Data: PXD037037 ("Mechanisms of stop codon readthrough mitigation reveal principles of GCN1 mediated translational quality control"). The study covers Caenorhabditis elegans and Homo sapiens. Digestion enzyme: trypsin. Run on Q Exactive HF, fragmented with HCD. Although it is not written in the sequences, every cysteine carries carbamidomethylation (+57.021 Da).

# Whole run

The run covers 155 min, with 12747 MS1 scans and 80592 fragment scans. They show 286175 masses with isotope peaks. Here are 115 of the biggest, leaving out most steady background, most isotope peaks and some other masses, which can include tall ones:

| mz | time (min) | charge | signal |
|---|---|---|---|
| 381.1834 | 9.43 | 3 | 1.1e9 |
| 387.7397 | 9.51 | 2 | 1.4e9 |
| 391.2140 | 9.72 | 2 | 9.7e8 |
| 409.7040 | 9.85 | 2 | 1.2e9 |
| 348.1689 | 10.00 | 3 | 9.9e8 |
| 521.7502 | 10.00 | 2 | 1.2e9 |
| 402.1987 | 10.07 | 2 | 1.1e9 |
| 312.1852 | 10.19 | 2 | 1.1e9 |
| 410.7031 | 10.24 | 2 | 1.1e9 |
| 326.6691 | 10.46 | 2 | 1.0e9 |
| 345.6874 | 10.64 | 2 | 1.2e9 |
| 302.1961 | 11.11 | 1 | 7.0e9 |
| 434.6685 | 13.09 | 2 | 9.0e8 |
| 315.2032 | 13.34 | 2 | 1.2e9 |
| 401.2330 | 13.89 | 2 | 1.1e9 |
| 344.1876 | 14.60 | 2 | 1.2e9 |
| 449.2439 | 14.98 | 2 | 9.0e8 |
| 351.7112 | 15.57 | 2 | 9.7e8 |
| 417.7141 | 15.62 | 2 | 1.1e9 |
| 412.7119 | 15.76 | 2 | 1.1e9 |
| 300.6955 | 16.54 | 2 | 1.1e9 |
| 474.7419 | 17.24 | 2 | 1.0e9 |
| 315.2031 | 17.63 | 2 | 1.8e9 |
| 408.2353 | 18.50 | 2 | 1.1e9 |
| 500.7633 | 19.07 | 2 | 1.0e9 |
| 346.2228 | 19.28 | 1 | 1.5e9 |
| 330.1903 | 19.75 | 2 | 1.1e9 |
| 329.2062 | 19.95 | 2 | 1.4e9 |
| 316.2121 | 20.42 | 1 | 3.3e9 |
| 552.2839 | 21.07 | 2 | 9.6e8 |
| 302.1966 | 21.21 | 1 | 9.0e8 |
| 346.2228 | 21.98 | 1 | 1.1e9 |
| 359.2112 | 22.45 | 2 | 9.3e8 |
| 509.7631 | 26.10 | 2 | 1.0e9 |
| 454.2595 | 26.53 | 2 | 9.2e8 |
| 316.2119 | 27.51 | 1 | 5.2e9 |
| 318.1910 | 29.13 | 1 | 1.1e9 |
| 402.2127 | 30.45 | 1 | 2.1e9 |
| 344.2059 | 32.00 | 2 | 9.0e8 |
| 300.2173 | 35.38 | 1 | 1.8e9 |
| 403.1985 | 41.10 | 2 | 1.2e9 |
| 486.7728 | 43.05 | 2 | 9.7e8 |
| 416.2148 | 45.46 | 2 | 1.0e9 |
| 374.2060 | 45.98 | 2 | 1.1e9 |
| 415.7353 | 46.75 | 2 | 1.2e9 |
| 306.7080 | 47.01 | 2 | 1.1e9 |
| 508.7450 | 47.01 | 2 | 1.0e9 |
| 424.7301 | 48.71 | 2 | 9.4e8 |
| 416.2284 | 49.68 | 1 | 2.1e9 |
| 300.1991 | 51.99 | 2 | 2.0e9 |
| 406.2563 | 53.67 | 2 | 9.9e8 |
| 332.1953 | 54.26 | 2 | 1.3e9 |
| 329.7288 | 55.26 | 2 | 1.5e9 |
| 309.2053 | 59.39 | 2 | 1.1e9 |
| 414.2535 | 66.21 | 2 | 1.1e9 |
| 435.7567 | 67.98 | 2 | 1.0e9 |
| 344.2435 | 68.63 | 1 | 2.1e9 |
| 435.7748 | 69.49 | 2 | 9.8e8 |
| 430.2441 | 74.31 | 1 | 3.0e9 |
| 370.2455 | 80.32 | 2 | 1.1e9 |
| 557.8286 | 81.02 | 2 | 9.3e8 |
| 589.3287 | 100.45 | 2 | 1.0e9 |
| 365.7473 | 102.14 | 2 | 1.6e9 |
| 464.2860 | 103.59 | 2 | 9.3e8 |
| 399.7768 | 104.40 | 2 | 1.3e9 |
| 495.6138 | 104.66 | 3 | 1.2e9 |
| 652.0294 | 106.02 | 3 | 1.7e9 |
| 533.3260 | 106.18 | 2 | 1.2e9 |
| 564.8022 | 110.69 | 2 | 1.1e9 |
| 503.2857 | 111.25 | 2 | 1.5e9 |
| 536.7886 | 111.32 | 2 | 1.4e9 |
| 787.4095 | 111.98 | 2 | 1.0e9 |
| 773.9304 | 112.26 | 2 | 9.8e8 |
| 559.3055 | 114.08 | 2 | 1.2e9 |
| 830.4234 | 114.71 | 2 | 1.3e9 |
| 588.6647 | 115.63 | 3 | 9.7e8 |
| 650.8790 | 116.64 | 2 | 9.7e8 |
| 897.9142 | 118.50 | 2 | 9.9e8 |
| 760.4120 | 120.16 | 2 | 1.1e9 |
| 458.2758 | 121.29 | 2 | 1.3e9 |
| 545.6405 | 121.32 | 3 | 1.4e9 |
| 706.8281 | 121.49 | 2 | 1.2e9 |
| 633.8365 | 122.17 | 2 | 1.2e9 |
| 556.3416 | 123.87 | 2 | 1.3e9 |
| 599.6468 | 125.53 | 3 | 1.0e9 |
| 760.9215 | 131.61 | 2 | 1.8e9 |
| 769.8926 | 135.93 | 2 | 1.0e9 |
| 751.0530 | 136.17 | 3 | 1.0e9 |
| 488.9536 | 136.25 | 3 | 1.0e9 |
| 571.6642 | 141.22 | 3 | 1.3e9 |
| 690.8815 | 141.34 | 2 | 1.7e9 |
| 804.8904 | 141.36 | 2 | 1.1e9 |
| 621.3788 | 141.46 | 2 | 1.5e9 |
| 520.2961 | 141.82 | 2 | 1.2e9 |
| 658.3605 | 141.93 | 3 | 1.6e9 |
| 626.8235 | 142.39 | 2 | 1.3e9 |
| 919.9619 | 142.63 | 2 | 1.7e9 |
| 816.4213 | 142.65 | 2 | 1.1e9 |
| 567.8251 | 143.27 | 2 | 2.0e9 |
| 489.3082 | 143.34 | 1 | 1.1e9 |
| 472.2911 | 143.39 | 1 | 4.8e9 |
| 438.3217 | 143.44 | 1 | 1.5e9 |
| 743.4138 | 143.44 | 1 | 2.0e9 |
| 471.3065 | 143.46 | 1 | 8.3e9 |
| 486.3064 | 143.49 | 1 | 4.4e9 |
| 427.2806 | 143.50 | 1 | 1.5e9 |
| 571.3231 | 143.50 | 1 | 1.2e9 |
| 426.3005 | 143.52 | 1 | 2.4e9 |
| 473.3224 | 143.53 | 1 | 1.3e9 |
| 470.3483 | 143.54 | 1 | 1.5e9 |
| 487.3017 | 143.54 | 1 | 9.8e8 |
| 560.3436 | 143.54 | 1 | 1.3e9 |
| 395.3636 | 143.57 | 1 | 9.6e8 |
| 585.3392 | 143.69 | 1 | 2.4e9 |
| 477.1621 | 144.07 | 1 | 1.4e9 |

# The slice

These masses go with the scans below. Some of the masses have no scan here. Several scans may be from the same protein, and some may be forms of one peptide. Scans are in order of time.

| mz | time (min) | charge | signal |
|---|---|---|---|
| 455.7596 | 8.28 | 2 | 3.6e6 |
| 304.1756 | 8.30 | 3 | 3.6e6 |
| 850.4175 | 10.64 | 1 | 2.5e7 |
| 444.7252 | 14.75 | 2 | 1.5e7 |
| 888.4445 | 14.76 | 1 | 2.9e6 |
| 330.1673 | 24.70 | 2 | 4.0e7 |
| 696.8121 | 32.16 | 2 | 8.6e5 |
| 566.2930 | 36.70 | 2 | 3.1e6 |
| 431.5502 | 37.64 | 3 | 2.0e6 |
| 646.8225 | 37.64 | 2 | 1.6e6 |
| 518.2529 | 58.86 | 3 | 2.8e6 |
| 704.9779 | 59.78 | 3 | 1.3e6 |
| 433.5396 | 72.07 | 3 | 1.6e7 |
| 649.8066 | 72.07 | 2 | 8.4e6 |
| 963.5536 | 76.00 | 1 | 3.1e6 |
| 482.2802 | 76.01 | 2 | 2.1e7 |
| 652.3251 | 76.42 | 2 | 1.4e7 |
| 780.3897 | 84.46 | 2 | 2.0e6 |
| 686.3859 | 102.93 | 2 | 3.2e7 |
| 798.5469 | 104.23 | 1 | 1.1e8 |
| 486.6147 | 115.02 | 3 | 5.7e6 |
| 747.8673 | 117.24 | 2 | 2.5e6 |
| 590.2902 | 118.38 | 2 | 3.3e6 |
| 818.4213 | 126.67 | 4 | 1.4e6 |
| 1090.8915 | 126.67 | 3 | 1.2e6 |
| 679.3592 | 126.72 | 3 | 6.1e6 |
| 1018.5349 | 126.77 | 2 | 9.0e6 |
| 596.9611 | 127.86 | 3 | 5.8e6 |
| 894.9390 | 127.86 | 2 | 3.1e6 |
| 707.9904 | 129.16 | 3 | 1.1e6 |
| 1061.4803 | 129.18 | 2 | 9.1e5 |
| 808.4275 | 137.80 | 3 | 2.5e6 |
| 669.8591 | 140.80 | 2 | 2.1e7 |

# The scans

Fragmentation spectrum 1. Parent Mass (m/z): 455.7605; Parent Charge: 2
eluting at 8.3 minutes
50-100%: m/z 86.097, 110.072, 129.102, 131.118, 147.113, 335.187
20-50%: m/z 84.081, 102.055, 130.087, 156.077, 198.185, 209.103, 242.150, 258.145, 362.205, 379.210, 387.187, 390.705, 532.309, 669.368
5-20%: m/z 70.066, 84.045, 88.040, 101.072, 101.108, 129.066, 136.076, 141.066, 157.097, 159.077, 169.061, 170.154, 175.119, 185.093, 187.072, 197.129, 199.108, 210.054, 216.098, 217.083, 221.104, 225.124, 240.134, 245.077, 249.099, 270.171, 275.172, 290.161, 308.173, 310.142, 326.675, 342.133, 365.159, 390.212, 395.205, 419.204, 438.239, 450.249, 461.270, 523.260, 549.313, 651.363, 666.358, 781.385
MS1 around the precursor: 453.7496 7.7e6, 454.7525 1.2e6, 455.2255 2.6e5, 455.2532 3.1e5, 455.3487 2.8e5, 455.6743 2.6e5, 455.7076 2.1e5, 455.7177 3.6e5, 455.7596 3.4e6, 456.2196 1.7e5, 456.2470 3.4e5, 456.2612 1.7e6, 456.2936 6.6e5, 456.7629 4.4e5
Peak annotations:
84.045  immonium Q-NH3
84.081  immonium K-NH3
86.097  immonium L/I
101.072  immonium Q
101.108  immonium K
110.072  immonium H
129.102  y1-H2O+
130.087  y1-NH3+
147.113  y1+
209.103  internal HA
216.098  internal SQ
225.124  b2-NH3+
242.150  b2+
258.145  y2-NH3+
275.172  y2+
308.173  internal HAV
326.675  y6-NH3++
335.187  y6++
362.205  y3+
379.210  b3+
390.212  y7-H2O++
390.705  y7-NH3++
395.205  internal HAVS
450.249  b4+
461.270  y4+
532.309  y5+
549.313  b5+
651.363  y6-H2O+
669.368  y6+
Proposed peptides:
- LQHAVSQK (confidence 99%)

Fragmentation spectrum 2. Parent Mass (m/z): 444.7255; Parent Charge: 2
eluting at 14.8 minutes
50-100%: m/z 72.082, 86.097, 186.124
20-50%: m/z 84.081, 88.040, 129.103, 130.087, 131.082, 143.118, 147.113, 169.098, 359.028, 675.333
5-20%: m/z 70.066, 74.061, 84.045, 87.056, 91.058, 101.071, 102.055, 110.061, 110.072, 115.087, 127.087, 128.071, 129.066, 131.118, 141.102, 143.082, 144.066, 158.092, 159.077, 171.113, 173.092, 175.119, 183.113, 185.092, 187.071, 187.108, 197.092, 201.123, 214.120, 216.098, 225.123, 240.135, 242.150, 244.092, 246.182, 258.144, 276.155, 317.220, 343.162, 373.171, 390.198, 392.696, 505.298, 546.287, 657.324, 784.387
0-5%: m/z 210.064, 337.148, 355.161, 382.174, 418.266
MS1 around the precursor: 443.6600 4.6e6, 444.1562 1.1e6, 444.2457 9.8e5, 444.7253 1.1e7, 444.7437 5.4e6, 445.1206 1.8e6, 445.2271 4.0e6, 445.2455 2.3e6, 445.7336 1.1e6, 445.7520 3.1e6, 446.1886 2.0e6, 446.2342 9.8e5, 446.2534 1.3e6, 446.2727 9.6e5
Peak annotations:
72.082  immonium V
84.045  immonium E-H2O
84.081  immonium K-NH3
87.056  a1+
102.055  immonium E
129.103  y1-H2O+
130.087  y1-NH3+
147.113  y1+
186.124  a2+
197.092  b2-NH3+
214.120  b2+
258.144  y2-H2O+
276.155  y2+
343.162  b3+
373.171  y3-NH3+
382.174  b4-H2O+
390.198  y3+
546.287  y5+
657.324  y6-H2O+
675.333  y6+
Proposed peptides:
- NVEGVNEK (confidence 99%)

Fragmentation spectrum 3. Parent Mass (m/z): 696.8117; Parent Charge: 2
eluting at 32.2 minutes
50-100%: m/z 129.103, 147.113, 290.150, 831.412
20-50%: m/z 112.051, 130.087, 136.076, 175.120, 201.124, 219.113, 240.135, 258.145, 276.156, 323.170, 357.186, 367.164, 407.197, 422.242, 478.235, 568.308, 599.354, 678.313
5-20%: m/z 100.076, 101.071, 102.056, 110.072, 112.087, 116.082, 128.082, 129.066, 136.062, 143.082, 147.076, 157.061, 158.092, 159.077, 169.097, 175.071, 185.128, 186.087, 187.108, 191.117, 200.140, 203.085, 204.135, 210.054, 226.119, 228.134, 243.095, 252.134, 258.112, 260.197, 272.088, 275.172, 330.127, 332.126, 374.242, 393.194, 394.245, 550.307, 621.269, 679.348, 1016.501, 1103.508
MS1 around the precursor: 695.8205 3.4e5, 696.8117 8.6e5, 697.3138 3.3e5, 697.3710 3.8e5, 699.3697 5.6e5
Peak annotations:
102.056  immonium E
129.103  y1-H2O+
130.087  y1-NH3+
147.076  a2+
147.113  y1+
157.061  b2-H2O+
175.071  b2+
186.087  internal GGA
226.119  internal GAP
258.145  y2-H2O+
272.088  b3-H2O+
276.156  y2+
407.197  y7-H2O++
621.269  y5+
831.412  y7+
1016.501  y10+
1103.508  y11+
Proposed peptides:
- SSDSGGAPLTEDEK (confidence 99%)

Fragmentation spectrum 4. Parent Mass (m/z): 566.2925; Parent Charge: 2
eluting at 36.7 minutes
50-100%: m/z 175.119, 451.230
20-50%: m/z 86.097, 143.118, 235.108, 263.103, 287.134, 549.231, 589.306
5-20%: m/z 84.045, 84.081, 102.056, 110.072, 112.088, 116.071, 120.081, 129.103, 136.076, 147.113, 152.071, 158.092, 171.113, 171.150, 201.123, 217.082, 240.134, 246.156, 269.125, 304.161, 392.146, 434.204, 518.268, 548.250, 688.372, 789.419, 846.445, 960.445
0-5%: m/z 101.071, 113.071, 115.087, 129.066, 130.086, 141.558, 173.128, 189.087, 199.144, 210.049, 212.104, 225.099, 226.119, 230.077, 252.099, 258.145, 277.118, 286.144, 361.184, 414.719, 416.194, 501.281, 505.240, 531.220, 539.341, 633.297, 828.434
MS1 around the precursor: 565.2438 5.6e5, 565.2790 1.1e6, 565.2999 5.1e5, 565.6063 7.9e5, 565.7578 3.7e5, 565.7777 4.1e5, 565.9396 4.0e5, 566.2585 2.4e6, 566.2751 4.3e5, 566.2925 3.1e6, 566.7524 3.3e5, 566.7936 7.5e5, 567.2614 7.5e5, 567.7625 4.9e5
Peak annotations:
84.045  immonium Q-NH3
86.097  immonium L/I
101.071  immonium Q
112.088  immonium R-NH3
158.092  y1-NH3+
175.119  y1+
258.145  a3+
414.719  y8-H2O++
518.268  y4+
589.306  y5+
688.372  y6+
789.419  y7+
828.434  y8-H2O+
846.445  y8+
Proposed peptides:
- GDLGTVAQQSR (confidence 99%)

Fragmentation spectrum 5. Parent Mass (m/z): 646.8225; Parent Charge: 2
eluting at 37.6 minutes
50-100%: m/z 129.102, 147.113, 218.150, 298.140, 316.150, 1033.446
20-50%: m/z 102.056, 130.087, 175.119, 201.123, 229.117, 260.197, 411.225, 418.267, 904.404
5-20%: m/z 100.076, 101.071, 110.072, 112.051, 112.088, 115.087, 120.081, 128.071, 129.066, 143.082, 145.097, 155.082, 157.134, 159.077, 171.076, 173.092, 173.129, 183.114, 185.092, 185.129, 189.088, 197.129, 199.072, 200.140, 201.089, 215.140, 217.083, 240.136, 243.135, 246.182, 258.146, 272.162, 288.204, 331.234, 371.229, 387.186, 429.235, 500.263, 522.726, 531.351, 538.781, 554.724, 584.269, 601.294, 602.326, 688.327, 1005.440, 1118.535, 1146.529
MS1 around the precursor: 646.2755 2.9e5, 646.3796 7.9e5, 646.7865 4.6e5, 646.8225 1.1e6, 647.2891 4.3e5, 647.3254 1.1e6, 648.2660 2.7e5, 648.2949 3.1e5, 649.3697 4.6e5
Peak annotations:
102.056  immonium E
112.088  immonium R-NH3
129.102  y1-H2O+
130.087  y1-NH3+
147.113  y1+
189.088  a2+
199.072  b2-H2O+
217.083  b2+
260.197  y2+
298.140  internal IDS-H2O
316.150  internal IDS
371.229  y3-H2O+
538.781  y9++
584.269  b5-NH3+
601.294  b5+
688.327  b6+
904.404  b8+
1033.446  b9+
1118.535  a10+
1146.529  b10+
Proposed peptides:
- TDRIDSTDELK (confidence 99%)

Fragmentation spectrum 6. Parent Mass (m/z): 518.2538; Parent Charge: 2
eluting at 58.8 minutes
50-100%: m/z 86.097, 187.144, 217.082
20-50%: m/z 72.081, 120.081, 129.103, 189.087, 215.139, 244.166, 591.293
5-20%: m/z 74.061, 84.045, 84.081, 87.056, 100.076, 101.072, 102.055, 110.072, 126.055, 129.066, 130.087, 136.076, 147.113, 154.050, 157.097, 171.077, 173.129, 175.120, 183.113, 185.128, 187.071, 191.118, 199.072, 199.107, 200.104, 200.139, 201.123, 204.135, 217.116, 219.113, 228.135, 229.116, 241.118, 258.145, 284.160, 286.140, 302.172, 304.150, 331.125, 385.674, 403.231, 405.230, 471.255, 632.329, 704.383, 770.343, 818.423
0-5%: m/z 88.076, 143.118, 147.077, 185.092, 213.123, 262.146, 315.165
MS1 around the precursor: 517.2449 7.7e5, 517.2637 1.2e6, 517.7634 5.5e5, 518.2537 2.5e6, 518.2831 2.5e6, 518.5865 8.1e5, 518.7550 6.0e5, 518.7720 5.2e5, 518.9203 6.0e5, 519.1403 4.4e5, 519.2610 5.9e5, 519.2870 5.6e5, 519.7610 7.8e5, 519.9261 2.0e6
Peak annotations:
72.081  immonium V
84.045  immonium E-H2O
86.097  immonium L/I
87.056  immonium N
102.055  immonium E
175.120  y1+
189.087  a2+
199.072  b2-H2O+
217.082  b2+
286.140  internal GEV
331.125  b3+
405.230  y3+
591.293  y5+
704.383  y6+
818.423  y7+
Proposed peptides:
- SENLGEVMR as its M+1 isotope (confidence 98%)

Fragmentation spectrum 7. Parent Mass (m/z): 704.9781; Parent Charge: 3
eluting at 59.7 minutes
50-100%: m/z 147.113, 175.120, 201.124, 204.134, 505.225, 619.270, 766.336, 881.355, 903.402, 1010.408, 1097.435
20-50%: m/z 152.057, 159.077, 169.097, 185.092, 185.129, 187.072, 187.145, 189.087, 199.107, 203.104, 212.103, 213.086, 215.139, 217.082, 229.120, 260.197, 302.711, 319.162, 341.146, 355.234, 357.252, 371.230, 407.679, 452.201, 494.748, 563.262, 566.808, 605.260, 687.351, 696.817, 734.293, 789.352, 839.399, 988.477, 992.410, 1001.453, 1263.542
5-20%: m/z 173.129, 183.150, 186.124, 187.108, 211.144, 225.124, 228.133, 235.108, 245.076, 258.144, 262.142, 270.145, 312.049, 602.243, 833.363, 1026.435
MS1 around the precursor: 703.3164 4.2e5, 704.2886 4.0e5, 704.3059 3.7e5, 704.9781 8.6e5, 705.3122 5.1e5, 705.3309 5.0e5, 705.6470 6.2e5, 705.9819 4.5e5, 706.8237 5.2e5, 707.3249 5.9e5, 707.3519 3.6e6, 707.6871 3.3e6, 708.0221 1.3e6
Peak annotations:
147.113  y1+
159.077  b2+
173.129  internal LS-CO
186.124  y2-H2O+
187.072  internal GE
187.108  y2-NH3+
189.087  internal SE-CO
201.124  internal LS
204.134  y2+
217.082  internal SE
228.133  internal NL
245.076  internal ED
319.162  y3+
341.146  internal PEN
452.201  b8++
505.225  y5+
563.262  b5+
602.243  y6-NH3+
619.270  y6+
766.336  y7+
789.352  b7+
833.363  b15++
839.399  b8-CH4SO+
881.355  y8+
903.402  b8+
1010.408  y9+
1097.435  y10+
Proposed peptides:
- ASM[Oxidation]TRPENLSEDFNGEDGK (confidence 99%)

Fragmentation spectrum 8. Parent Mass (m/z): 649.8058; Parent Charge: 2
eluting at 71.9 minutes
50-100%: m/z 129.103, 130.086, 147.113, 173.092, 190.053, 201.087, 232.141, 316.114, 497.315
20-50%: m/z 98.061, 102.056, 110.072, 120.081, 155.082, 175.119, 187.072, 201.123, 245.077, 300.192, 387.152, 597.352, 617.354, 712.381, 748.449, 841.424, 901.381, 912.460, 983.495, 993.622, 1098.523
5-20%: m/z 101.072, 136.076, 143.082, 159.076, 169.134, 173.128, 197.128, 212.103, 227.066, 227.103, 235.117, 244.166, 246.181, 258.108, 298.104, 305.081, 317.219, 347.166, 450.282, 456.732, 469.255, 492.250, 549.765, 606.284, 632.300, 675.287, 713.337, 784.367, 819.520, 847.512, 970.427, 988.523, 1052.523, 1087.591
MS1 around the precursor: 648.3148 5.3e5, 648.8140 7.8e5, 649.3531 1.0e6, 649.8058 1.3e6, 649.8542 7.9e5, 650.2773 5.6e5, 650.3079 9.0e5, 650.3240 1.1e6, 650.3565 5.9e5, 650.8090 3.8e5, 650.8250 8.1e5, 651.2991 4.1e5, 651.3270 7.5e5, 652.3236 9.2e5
Peak annotations:
102.056  immonium E
120.081  immonium F
129.103  y1-H2O+
130.086  y1-NH3+
143.082  internal AA
147.113  y1+
159.076  internal DA-CO
173.092  a2+
187.072  internal DA
201.087  b2+
227.066  internal ED-H2O
245.077  internal ED
258.108  internal DAA
298.104  b3-H2O+
316.114  b3+
387.152  b4+
450.282  y3+
456.732  y7++
492.250  y8++
549.765  y9++
597.352  y4+
712.381  y5+
841.424  y6+
912.460  y7+
983.495  y8+
1098.523  y9+
Proposed peptides:
- AEDAAEDFFRK (confidence 99%)

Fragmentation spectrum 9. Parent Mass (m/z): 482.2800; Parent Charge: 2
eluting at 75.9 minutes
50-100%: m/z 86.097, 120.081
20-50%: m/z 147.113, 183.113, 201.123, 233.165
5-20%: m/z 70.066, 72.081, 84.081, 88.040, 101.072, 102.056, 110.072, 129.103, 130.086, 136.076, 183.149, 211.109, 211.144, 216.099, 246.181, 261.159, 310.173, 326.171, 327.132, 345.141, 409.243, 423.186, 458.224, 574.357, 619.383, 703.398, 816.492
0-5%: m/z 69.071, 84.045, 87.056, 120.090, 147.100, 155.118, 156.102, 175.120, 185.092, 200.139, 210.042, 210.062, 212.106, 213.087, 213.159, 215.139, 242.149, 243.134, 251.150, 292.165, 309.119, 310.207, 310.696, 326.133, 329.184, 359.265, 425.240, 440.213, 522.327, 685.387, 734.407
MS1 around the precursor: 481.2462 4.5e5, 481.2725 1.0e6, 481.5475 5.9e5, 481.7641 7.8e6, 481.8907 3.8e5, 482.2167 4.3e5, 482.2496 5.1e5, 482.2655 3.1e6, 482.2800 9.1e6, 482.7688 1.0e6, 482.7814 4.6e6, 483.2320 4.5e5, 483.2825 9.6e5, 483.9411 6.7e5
Peak annotations:
72.081  immonium V
84.045  immonium E-H2O
84.081  immonium K-NH3
86.097  immonium L/I
101.072  immonium Q
102.056  immonium E
120.081  immonium F
129.103  y1-H2O+
130.086  y1-NH3+
147.113  y1+
213.159  internal IV
215.139  internal LE-CO
216.099  internal SQ
233.165  a2+
242.149  internal QI
243.134  internal LE
246.181  y2+
261.159  b2+
327.132  internal ESQ-H2O
329.184  internal SQI
345.141  internal ESQ
359.265  y3+
458.224  internal LESQ
574.357  y5+
685.387  y6-H2O+
703.398  y6+
Proposed peptides:
- FLESQIVK (confidence 99%)

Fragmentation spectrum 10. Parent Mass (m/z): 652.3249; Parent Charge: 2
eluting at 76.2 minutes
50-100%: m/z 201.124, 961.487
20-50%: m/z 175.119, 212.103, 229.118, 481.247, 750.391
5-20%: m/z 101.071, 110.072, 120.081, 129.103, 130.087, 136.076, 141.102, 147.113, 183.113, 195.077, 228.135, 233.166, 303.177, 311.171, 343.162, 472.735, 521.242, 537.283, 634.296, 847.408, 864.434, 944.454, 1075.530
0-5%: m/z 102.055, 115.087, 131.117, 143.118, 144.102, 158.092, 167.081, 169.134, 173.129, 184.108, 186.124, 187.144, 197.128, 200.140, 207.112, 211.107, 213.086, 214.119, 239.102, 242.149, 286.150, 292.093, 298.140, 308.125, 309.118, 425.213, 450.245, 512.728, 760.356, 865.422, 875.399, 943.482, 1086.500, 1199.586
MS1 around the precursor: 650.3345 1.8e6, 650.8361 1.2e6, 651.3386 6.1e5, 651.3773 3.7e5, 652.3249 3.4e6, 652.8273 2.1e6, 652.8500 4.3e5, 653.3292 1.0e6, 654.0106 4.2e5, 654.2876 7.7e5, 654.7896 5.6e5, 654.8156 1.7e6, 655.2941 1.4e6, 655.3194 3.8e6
Peak annotations:
101.071  immonium Q
120.081  immonium F
158.092  y1-NH3+
175.119  y1+
184.108  internal NP-CO
186.124  internal NV-CO
200.140  internal LN-CO
201.124  a2+
211.107  b2-H2O+
212.103  internal NP
214.119  internal NV
228.135  internal LN
229.118  b2+
286.150  y2-NH3+
303.177  y2+
311.171  internal PNV
343.162  b3+
425.213  internal NPNV
450.245  y3+
472.735  y8-NH3++
481.247  y8++
537.283  y4+
634.296  y5-NH3+
750.391  y6+
847.408  y7-NH3+
864.434  y7+
943.482  y8-H2O+
944.454  y8-NH3+
961.487  y8+
1075.530  y9+
Proposed peptides:
- DLNPNVNSFQR (confidence 99%)

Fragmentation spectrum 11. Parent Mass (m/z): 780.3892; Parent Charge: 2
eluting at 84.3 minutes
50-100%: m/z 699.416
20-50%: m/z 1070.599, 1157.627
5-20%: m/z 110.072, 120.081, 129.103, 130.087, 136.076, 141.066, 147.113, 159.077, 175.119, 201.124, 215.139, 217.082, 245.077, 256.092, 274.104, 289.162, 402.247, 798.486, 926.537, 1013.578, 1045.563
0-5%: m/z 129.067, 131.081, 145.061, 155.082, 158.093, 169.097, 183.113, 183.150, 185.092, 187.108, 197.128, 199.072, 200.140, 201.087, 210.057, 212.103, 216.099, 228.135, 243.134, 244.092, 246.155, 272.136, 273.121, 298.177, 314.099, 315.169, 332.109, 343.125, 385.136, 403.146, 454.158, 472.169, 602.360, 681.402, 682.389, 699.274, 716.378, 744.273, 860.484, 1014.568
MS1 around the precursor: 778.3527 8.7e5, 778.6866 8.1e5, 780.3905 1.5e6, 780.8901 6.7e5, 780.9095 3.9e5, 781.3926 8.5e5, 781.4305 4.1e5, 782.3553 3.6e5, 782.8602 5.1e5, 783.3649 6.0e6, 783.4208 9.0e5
Peak annotations:
131.081  a2+
141.066  b2-H2O+
145.061  internal SG
158.093  y1-NH3+
159.077  b2+
175.119  y1+
183.113  internal SI-H2O
185.092  internal PS
197.128  internal VP
199.072  internal TD-H2O
200.140  internal QV-CO
201.124  internal SI
216.099  internal SQ
217.082  internal TD
228.135  internal QV
245.077  internal DE
256.092  b3-H2O+
272.136  y2-NH3+
273.121  internal GSQ
274.104  b3+
289.162  y2+
298.177  internal PSI
314.099  internal DES-H2O
315.169  internal SQV
332.109  internal DES
385.136  b4-H2O+
402.247  y3+
403.146  b4+
472.169  b5-H2O+
602.360  y5+
681.402  y6-H2O+
682.389  y6-NH3+
699.416  y6+
744.273  b8-H2O+
798.486  y7+
926.537  y8+
1013.578  y9+
1070.599  y10+
1157.627  y11+
Proposed peptides:
- GTDESGSQVPSILNR (confidence 99%)

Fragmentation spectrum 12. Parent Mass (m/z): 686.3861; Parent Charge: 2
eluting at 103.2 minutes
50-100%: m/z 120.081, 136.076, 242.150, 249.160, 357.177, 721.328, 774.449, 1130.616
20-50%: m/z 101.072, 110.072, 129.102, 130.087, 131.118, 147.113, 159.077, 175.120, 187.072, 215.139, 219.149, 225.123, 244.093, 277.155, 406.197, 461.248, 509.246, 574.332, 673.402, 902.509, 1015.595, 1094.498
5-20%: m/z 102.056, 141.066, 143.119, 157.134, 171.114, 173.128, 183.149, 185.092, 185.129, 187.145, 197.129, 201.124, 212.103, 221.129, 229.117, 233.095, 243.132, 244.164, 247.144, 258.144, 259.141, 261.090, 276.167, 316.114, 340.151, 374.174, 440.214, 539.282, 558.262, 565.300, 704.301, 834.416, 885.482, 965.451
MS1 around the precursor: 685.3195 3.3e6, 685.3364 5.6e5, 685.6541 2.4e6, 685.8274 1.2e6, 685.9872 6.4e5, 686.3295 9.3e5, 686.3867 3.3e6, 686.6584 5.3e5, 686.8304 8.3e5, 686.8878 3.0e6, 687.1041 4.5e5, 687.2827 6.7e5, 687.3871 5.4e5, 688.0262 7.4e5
Peak annotations:
101.072  immonium Q
175.120  y1+
225.123  b2-NH3+
242.150  b2+
259.141  y2-NH3+
276.167  y2+
340.151  b3-NH3+
357.177  b3+
461.248  y4+
574.332  y5+
673.402  y6+
774.449  y7+
885.482  y8-NH3+
902.509  y8+
1015.595  y9+
1130.616  y10+
Proposed peptides:
- IQDLQTVLGQTR (confidence 99%)

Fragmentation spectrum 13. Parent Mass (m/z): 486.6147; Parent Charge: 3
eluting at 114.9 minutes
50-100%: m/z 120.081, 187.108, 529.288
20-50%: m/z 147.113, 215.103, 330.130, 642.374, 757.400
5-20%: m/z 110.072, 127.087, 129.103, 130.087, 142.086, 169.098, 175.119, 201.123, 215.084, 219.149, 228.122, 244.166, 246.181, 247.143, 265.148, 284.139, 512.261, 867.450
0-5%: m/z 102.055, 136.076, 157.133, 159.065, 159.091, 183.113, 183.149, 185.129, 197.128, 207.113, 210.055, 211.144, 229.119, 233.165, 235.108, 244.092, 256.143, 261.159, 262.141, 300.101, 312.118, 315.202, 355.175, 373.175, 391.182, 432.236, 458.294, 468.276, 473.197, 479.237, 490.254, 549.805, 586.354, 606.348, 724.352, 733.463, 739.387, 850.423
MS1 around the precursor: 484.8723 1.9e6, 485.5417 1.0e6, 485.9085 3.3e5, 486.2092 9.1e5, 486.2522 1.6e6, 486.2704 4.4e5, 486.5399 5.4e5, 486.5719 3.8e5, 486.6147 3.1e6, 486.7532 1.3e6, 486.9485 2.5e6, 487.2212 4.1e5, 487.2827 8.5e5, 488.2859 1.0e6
Peak annotations:
110.072  immonium H
120.081  immonium F
129.103  y1-H2O+
130.087  y1-NH3+
147.113  y1+
219.149  a2+
246.181  y2+
247.143  b2+
479.237  internal LNNH
549.805  y9++
606.348  y10++
733.463  y6+
Proposed peptides:
- VFLNNHLQFVVK (confidence 90%)
Probably co-isolated: DVDLPWAR/2 at m/z 486.25, with y1+ 175.119, b2+ 215.103, b3+ 330.130, y3+ 432.236, y4+ 529.288, y5+ 642.374, y6+ 757.400

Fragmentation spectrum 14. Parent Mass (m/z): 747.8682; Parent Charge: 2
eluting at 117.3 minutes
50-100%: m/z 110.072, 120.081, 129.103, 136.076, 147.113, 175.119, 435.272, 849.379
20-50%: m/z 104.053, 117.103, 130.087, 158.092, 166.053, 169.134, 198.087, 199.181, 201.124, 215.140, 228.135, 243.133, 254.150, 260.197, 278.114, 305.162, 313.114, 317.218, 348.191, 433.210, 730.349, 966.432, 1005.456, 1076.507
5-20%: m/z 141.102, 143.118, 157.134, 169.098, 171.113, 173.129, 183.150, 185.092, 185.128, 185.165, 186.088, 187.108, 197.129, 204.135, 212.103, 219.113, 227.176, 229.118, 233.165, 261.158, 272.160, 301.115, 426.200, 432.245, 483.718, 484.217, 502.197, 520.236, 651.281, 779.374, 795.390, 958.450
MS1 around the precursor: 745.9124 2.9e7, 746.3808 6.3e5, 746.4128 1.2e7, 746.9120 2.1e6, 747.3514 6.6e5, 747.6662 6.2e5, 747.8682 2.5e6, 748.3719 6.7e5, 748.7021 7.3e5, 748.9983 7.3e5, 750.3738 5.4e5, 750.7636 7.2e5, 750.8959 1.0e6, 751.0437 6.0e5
Peak annotations:
104.053  immonium M
120.081  immonium F
129.103  y1-H2O+
130.087  y1-NH3+
147.113  y1+
228.135  internal AGV
254.150  b3-H2O+
261.158  y2+
272.160  b3+
348.191  y3+
502.197  internal PTMGD
520.236  y5+
651.281  y6+
849.379  y8+
1005.456  y10+
1076.507  y11+
Proposed peptides:
- ASLFAGVPTMGDSNK (confidence 99%)

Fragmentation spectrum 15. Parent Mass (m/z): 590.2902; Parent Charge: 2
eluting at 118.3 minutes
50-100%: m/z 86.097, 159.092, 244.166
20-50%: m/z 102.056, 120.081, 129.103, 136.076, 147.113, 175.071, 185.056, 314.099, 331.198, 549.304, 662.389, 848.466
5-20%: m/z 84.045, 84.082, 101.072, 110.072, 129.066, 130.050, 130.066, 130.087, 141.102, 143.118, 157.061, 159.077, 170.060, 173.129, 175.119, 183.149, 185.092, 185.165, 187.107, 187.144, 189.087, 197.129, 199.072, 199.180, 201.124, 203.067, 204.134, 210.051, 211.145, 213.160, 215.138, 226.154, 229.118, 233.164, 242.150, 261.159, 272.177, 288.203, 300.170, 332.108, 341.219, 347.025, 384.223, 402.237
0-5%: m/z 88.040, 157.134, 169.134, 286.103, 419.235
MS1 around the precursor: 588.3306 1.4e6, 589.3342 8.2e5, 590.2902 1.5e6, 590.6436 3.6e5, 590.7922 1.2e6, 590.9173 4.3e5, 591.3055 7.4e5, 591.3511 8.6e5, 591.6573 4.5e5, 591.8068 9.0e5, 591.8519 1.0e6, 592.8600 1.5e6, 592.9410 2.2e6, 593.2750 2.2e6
Peak annotations:
84.045  immonium E-H2O
84.082  immonium K-NH3
86.097  immonium L/I
88.040  a1+
102.056  immonium E
120.081  immonium F
129.103  y1-H2O+
130.087  y1-NH3+
147.113  y1+
159.077  internal AS
159.092  immonium W
175.071  a2+
185.056  b2-H2O+
185.092  internal SP
203.067  b2+
226.154  y2-H2O+
233.164  internal LF-CO
244.166  y2+
261.159  internal LF
272.177  internal WL-CO
300.170  internal WL
314.099  b3-H2O+
331.198  y3+
332.108  b3+
384.223  y4-H2O+
402.237  y4+
549.304  y5+
662.389  y6+
848.466  y7+
Proposed peptides:
- DSEWLFASPK (confidence 99%)

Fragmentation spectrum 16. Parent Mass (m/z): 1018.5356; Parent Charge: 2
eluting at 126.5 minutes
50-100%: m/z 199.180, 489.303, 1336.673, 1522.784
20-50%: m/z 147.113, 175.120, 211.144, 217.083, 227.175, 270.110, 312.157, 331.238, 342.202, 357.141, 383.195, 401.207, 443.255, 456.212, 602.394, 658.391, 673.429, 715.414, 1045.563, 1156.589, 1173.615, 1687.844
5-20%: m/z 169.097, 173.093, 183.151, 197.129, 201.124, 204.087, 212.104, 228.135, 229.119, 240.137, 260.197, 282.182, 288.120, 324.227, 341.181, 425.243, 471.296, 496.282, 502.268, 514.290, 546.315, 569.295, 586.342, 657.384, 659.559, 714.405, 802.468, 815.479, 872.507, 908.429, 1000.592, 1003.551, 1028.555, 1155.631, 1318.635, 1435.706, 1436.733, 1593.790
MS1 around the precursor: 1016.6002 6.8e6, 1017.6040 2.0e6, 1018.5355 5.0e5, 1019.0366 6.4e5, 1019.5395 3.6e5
Peak annotations:
147.113  y1+
173.093  internal TA
199.180  a2+
201.124  internal ID-CO
217.083  internal DT
227.175  b2+
229.119  internal ID
260.197  y2+
270.110  internal DTA-H2O
288.120  internal DTA
331.238  y3+
342.202  b3+
401.207  internal IDTA
425.243  b4-H2O+
443.255  b4+
471.296  y5-H2O+
489.303  y5+
496.282  b5-H2O+
514.290  b5+
602.394  y6+
673.429  y7+
802.468  y8+
1045.563  y10+
1156.589  y11-NH3+
1173.615  y11+
1336.673  y12+
1522.784  y14+
1593.790  y15+
1687.844  b16-H2O+
Proposed peptides:
- LIDTASVYQNEEAIGTAIK (confidence 99%)

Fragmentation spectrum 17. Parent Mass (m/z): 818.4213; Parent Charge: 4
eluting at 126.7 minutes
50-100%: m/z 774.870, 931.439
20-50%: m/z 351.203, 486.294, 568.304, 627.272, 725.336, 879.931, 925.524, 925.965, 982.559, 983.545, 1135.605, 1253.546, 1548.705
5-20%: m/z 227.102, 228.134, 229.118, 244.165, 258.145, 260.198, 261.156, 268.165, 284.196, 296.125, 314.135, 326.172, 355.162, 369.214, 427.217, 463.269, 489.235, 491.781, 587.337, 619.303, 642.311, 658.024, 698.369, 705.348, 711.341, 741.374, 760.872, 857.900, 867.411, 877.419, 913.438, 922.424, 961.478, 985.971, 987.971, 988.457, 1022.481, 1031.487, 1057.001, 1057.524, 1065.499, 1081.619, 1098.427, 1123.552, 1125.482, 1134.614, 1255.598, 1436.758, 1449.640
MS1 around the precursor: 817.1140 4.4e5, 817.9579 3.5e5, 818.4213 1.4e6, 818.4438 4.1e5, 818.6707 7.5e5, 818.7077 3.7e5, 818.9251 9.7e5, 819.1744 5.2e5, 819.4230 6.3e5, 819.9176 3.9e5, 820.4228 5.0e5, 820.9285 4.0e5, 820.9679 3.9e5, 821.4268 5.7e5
Peak annotations:
228.134  internal QV
258.145  y2-H2O+
268.165  internal GPI
296.125  internal PSE-H2O
314.135  internal PSE
427.217  internal PSEL
463.269  y8++
486.294  y4+
491.781  y9++
587.337  y5+
627.272  b11++
642.311  internal PSELSQ
698.369  y6-NH3+
725.336  b13++
774.870  b14++
857.900  b16-H2O++
922.424  b17-H2O++
925.524  y8+
931.439  b17++
961.478  b27+++
982.559  y9+
987.971  b18++
1022.481  b19-H2O++
1031.487  b19++
1081.619  y10+
1125.482  b10+
1253.546  b11+
1449.640  b13+
1548.705  b14+
Proposed peptides:
- [Gln->pyro-Glu]-QGPSHNQQQHQPVVPSELSQVGPIQTPLEK (confidence 90%)

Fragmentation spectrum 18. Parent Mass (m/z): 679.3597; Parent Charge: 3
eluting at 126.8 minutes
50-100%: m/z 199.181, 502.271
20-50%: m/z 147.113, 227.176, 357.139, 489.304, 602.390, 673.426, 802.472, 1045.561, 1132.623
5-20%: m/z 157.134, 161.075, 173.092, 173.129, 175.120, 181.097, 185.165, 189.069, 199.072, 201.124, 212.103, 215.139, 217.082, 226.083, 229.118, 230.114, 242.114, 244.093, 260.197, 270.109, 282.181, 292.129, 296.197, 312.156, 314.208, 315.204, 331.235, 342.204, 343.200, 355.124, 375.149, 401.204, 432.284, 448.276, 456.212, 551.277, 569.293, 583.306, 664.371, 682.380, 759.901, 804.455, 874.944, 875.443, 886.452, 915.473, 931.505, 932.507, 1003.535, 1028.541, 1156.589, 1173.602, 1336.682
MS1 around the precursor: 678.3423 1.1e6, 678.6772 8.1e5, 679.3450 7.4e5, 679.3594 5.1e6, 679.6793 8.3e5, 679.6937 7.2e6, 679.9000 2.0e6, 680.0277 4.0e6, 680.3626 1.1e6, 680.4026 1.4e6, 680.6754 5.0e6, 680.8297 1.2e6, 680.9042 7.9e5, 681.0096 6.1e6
The same neutral mass as scan 16, in a different charge state and at about the same time. Recurring here: that scan's y3+, y5+, y6+, y7+, y8+, y10+, y11+ and y12+.
Peak annotations:
147.113  y1+
173.092  internal TA
199.072  internal DT-H2O
199.181  a2+
201.124  internal ID-CO
212.103  internal GTA-H2O
217.082  internal DT
226.083  internal NE-H2O
227.176  b2+
229.118  internal ID
230.114  internal GTA
244.093  internal NE
260.197  y2+
292.129  internal YQ
314.208  a3+
331.235  y3+
342.204  b3+
343.200  internal AIGT
375.149  internal DTAS
401.204  internal IDTA
432.284  y4+
489.304  y5+
583.306  b6-H2O+
602.390  y6+
673.426  y7+
682.380  b7-H2O+
802.472  y8+
931.505  y9+
932.507  y9+ iso1
1028.541  y10-NH3+
1045.561  y10+
1156.589  y11-NH3+
1173.602  y11+
1336.682  y12+
Proposed peptides:
- LIDTASVYQNEEAIGTAIK (confidence 99%)

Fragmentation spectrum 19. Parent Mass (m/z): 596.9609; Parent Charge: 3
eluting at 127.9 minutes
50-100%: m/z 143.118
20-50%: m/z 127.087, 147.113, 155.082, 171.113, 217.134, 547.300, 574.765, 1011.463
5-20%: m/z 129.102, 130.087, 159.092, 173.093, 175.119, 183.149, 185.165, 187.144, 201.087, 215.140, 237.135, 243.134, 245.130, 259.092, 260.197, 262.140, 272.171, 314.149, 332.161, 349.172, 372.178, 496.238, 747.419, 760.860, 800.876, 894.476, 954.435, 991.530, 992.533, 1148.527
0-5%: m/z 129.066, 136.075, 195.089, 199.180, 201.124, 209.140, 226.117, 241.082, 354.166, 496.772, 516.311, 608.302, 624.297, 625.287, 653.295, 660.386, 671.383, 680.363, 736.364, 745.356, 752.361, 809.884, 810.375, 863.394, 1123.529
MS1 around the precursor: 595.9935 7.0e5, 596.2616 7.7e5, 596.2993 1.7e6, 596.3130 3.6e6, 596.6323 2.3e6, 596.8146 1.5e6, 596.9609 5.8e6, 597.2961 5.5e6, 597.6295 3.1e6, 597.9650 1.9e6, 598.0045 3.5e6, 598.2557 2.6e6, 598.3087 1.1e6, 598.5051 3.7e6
Peak annotations:
129.102  y1-H2O+
130.087  y1-NH3+
143.118  a2+
147.113  y1+
171.113  b2+
195.089  internal HG
209.140  internal VH-CO
215.140  internal LE-CO
237.135  internal VH
241.082  internal EE-H2O
243.134  internal LE
259.092  internal EE
262.140  y2+
349.172  y3+
354.166  internal LEE-H2O
372.178  internal LEE
496.238  y4+
574.765  y10++
624.297  y11++
625.287  y5+
736.364  y13-H2O++
745.356  y13++
800.876  y14-H2O++
809.884  y14++
954.435  y8+
1011.463  y9+
1148.527  y10+
Proposed peptides:
- GLEELVHGSELEFSDK (confidence 99%)

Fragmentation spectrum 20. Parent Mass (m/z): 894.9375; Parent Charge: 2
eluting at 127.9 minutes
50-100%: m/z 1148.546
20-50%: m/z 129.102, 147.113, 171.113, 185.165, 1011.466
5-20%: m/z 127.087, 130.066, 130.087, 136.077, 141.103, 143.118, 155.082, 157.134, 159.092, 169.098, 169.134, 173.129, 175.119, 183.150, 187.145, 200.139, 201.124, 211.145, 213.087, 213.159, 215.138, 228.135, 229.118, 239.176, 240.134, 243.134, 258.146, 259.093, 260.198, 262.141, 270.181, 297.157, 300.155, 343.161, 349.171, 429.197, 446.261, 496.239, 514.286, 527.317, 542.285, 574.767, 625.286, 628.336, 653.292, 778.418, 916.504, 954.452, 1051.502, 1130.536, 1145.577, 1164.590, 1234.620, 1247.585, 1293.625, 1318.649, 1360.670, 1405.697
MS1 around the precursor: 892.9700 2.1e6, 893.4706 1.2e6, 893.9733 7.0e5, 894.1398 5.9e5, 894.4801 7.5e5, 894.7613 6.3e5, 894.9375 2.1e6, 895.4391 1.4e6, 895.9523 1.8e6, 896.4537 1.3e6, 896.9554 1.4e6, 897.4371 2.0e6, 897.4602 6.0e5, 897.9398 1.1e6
The same neutral mass as scan 19, at another charge and at about the same time. Recurring here: that scan's y1+, y2+, y3+, y4+, y5+, y8+, y9+ and y10++.
Peak annotations:
129.102  y1-H2O+
130.087  y1-NH3+
143.118  a2+
147.113  y1+
171.113  b2+
262.141  y2+
300.155  b3+
349.171  y3+
429.197  b4+
496.239  y4+
514.286  a5+
542.285  b5+
574.767  y10++
625.286  y5+
778.418  b7+
954.452  y8+
1011.466  y9+
1051.502  b10+
1164.590  b11+
1247.585  y11+
1293.625  b12+
1360.670  y12+
Proposed peptides:
- GLEELVHGSELEFSDK (confidence 99%)

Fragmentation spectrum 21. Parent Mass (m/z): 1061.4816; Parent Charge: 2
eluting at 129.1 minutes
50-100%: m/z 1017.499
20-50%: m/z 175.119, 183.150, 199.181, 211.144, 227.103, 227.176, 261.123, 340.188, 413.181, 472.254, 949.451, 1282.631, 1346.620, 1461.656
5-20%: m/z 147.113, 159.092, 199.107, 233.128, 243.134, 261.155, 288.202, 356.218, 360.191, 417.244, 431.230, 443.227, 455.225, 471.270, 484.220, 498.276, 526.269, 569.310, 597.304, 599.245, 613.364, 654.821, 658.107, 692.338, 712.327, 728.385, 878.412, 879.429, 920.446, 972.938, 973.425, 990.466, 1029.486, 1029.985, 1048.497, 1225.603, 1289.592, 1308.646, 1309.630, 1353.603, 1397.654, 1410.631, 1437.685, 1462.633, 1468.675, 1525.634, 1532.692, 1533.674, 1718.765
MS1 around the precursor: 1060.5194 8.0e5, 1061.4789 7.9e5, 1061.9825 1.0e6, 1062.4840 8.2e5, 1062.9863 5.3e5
Peak annotations:
159.092  immonium W
175.119  y1+
183.150  a2+
211.144  b2+
288.202  y2+
340.188  b3+
356.218  internal IEL
413.181  internal PEW
417.244  y3+
484.220  internal PEWA
526.269  b4+
569.310  a5+
597.304  b5+
599.245  internal PEWAD
613.364  y5-CH4SO+
712.327  b6+
949.451  b9-H2O+
1346.620  y12-CH4SO+
1353.603  y11+
1410.631  y12+
1461.656  y13-CH4SO+
1525.634  y13+
1532.692  y14-CH4SO+
1718.765  y15-CH4SO+
Proposed peptides:
- LPEWADGPTTM[Oxidation]DDM[Oxidation]IELR (confidence 99%)

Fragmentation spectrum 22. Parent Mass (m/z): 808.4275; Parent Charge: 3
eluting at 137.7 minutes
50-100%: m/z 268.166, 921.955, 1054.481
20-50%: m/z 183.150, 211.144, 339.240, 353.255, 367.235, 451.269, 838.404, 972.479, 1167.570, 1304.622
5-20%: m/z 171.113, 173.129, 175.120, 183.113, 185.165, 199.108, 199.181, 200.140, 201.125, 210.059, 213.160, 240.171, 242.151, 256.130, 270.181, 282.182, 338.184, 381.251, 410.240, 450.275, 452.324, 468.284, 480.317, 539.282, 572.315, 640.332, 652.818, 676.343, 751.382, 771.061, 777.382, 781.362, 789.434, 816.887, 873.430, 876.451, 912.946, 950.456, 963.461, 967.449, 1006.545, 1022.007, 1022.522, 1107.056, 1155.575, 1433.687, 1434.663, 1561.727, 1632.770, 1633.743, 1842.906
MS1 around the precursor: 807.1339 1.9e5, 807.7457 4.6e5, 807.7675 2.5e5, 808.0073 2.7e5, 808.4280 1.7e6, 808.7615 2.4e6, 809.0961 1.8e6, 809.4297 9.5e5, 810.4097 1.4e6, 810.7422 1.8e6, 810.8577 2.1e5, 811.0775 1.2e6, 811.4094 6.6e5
Peak annotations:
171.113  internal GL
173.129  internal VT-CO
175.120  y1+
183.113  internal VT-H2O
183.150  a2+
185.165  internal LV-CO
199.108  internal TP
201.125  internal VT
211.144  b2+
213.160  internal LV
240.171  a3+
242.151  internal LAG
268.166  b3+
270.181  internal GLV
282.182  internal PLA
338.184  y2+
353.255  a4+
367.235  internal PGLV
381.251  b4+
410.240  internal PLAGA
451.269  y3+
452.324  a5+
468.284  internal PGLVT
480.317  b5+
539.282  internal PLAGAE
652.818  y11++
676.343  y5-H2O+
751.382  y6+
781.362  y14++
816.887  y15++
838.404  y7+
873.430  y16++
912.946  y17-H2O++
921.955  y17++
963.461  y18-H2O++
967.449  y8+
972.479  y18++
1022.007  y19++
1054.481  y9+
1107.056  y21++
1167.570  y10+
1304.622  y11+
1433.687  y12+
1561.727  y14+
1632.770  y15+
1842.906  y17+
Proposed peptides:
- IPGLVTPLAGAEHISESGQDIYR (confidence 99%)

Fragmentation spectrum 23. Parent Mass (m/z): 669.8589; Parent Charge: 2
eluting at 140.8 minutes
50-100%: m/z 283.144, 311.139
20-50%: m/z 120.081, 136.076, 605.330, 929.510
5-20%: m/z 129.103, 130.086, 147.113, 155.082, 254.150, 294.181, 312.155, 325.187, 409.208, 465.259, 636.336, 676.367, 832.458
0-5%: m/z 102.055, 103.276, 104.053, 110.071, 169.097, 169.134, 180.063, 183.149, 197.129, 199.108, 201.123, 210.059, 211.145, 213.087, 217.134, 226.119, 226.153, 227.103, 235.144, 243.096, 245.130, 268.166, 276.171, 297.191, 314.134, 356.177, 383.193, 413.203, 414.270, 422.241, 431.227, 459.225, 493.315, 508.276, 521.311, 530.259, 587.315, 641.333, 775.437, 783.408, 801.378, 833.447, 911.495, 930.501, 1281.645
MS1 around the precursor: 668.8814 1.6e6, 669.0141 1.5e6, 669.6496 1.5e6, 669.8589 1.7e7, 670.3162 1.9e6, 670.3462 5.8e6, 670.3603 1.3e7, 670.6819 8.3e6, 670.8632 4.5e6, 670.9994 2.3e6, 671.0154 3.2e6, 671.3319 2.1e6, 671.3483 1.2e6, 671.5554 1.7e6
Peak annotations:
120.081  immonium F
129.103  y1-H2O+
130.086  y1-NH3+
136.076  immonium Y
147.113  y1+
155.082  internal PG
169.097  internal AP
169.134  internal VP-CO
197.129  internal VP
254.150  internal VPG
268.166  internal VAP
276.171  y2-H2O+
283.144  a2+
294.181  y2+
311.139  b2+
312.155  internal PVD
325.187  internal PGVA
383.193  internal APVD
409.208  y3+
422.241  internal PGVAP
459.225  internal PVDF
465.259  y9++
508.276  y4+
521.311  internal PGVAPV
587.315  y5-H2O+
605.330  y5+
676.367  y6+
775.437  y7+
832.458  y8+
911.495  y9-H2O+
929.510  y9+
930.501  b9+
Proposed peptides:
- FYVPGVAPVDFK (confidence 99%)

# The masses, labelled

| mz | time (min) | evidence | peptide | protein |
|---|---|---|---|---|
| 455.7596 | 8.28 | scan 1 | LQHAVSQK | gly-5 |
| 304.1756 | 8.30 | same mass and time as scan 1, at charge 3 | LQHAVSQK | gly-5 |
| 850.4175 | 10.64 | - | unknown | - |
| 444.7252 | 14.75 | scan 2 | NVEGVNEK | Polysaccharide biosynthesis domain-containing protein (Q9XWK2) |
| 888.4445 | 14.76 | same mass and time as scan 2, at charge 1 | NVEGVNEK | Polysaccharide biosynthesis domain-containing protein (Q9XWK2) |
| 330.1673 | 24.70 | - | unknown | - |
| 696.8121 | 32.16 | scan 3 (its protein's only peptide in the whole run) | SSDSGGAPLTEDEK | cwf-19L2 (rests on one peptide) |
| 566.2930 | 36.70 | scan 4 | GDLGTVAQQSR | lig-1 |
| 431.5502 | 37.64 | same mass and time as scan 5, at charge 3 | TDRIDSTDELK | metl-13 |
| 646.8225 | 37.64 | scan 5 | TDRIDSTDELK | metl-13 |
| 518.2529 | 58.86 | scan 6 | SENLGEVMR as its M+1 isotope | Transmembrane 9 superfamily member (B3WFW5) |
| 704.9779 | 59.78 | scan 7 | ASM[Oxidation]TRPENLSEDFNGEDGK | ifet-1 |
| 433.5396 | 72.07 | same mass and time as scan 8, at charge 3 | AEDAAEDFFRK | sft-4 |
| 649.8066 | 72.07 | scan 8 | AEDAAEDFFRK | sft-4 |
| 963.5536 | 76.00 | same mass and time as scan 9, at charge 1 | FLESQIVK | vha-5 |
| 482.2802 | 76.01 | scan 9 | FLESQIVK | vha-5 |
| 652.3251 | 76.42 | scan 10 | DLNPNVNSFQR | vha-5 |
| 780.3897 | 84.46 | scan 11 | GTDESGSQVPSILNR | unc-32 |
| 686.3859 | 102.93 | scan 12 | IQDLQTVLGQTR | vha-5 |
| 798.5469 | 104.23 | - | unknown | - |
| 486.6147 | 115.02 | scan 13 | VFLNNHLQFVVK | Transmembrane 9 superfamily member (B3WFW5) |
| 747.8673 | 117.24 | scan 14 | ASLFAGVPTMGDSNK | sft-4 |
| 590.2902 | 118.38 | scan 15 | DSEWLFASPK | metl-13 |
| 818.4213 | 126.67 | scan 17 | [Gln->pyro-Glu]-QGPSHNQQQHQPVVPSELSQVGPIQTPLEK | ifet-1 |
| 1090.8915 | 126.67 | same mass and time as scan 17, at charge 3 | [Gln->pyro-Glu]-QGPSHNQQQHQPVVPSELSQVGPIQTPLEK | ifet-1 |
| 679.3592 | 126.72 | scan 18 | LIDTASVYQNEEAIGTAIK | C07D8.6 |
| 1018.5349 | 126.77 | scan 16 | LIDTASVYQNEEAIGTAIK | C07D8.6 |
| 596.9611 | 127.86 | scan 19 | GLEELVHGSELEFSDK | syx-18 |
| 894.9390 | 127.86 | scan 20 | GLEELVHGSELEFSDK | syx-18 |
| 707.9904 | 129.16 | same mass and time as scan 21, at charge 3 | LPEWADGPTTM[Oxidation]DDM[Oxidation]IELR | ifet-1 |
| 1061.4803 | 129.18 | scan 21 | LPEWADGPTTM[Oxidation]DDM[Oxidation]IELR | ifet-1 |
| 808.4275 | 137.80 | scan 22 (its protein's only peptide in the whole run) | IPGLVTPLAGAEHISESGQDIYR | ergi-2 (rests on one peptide) |
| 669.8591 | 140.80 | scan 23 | FYVPGVAPVDFK | Transmembrane 9 superfamily member (B3WFW5) |

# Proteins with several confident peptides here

- Scans 5 and 15: 2 peptides of Methyltransferase domain-containing protein (metl-13, Q17539). These scans cover residues 224-234 and 299-308 of its 656 residues.
- Scans 6, 13 and 23: 3 peptides of Transmembrane 9 superfamily member (CELE_ZK858.6, B3WFW5). These scans cover residues 59-70, 110-118 and 201-212 of its 656 residues.
- Scans 7, 17 and 21: 3 peptides of Translational repressor ifet-1 (ifet-1, Q20898). These scans cover residues 44-62, 198-215 and 692-721 of its 761 residues.
- Scans 8 and 14: 2 peptides of Surfeit locus protein 4 homolog (sft-4, Q18864). These scans cover residues 17-27 and 146-160 of its 277 residues.
- Scans 9, 10 and 12: 3 peptides of V-type proton ATPase 116 kDa subunit a 2 (vha-5, G5EEK9). These scans cover residues 39-49, 67-74 and 268-279 of its 873 residues.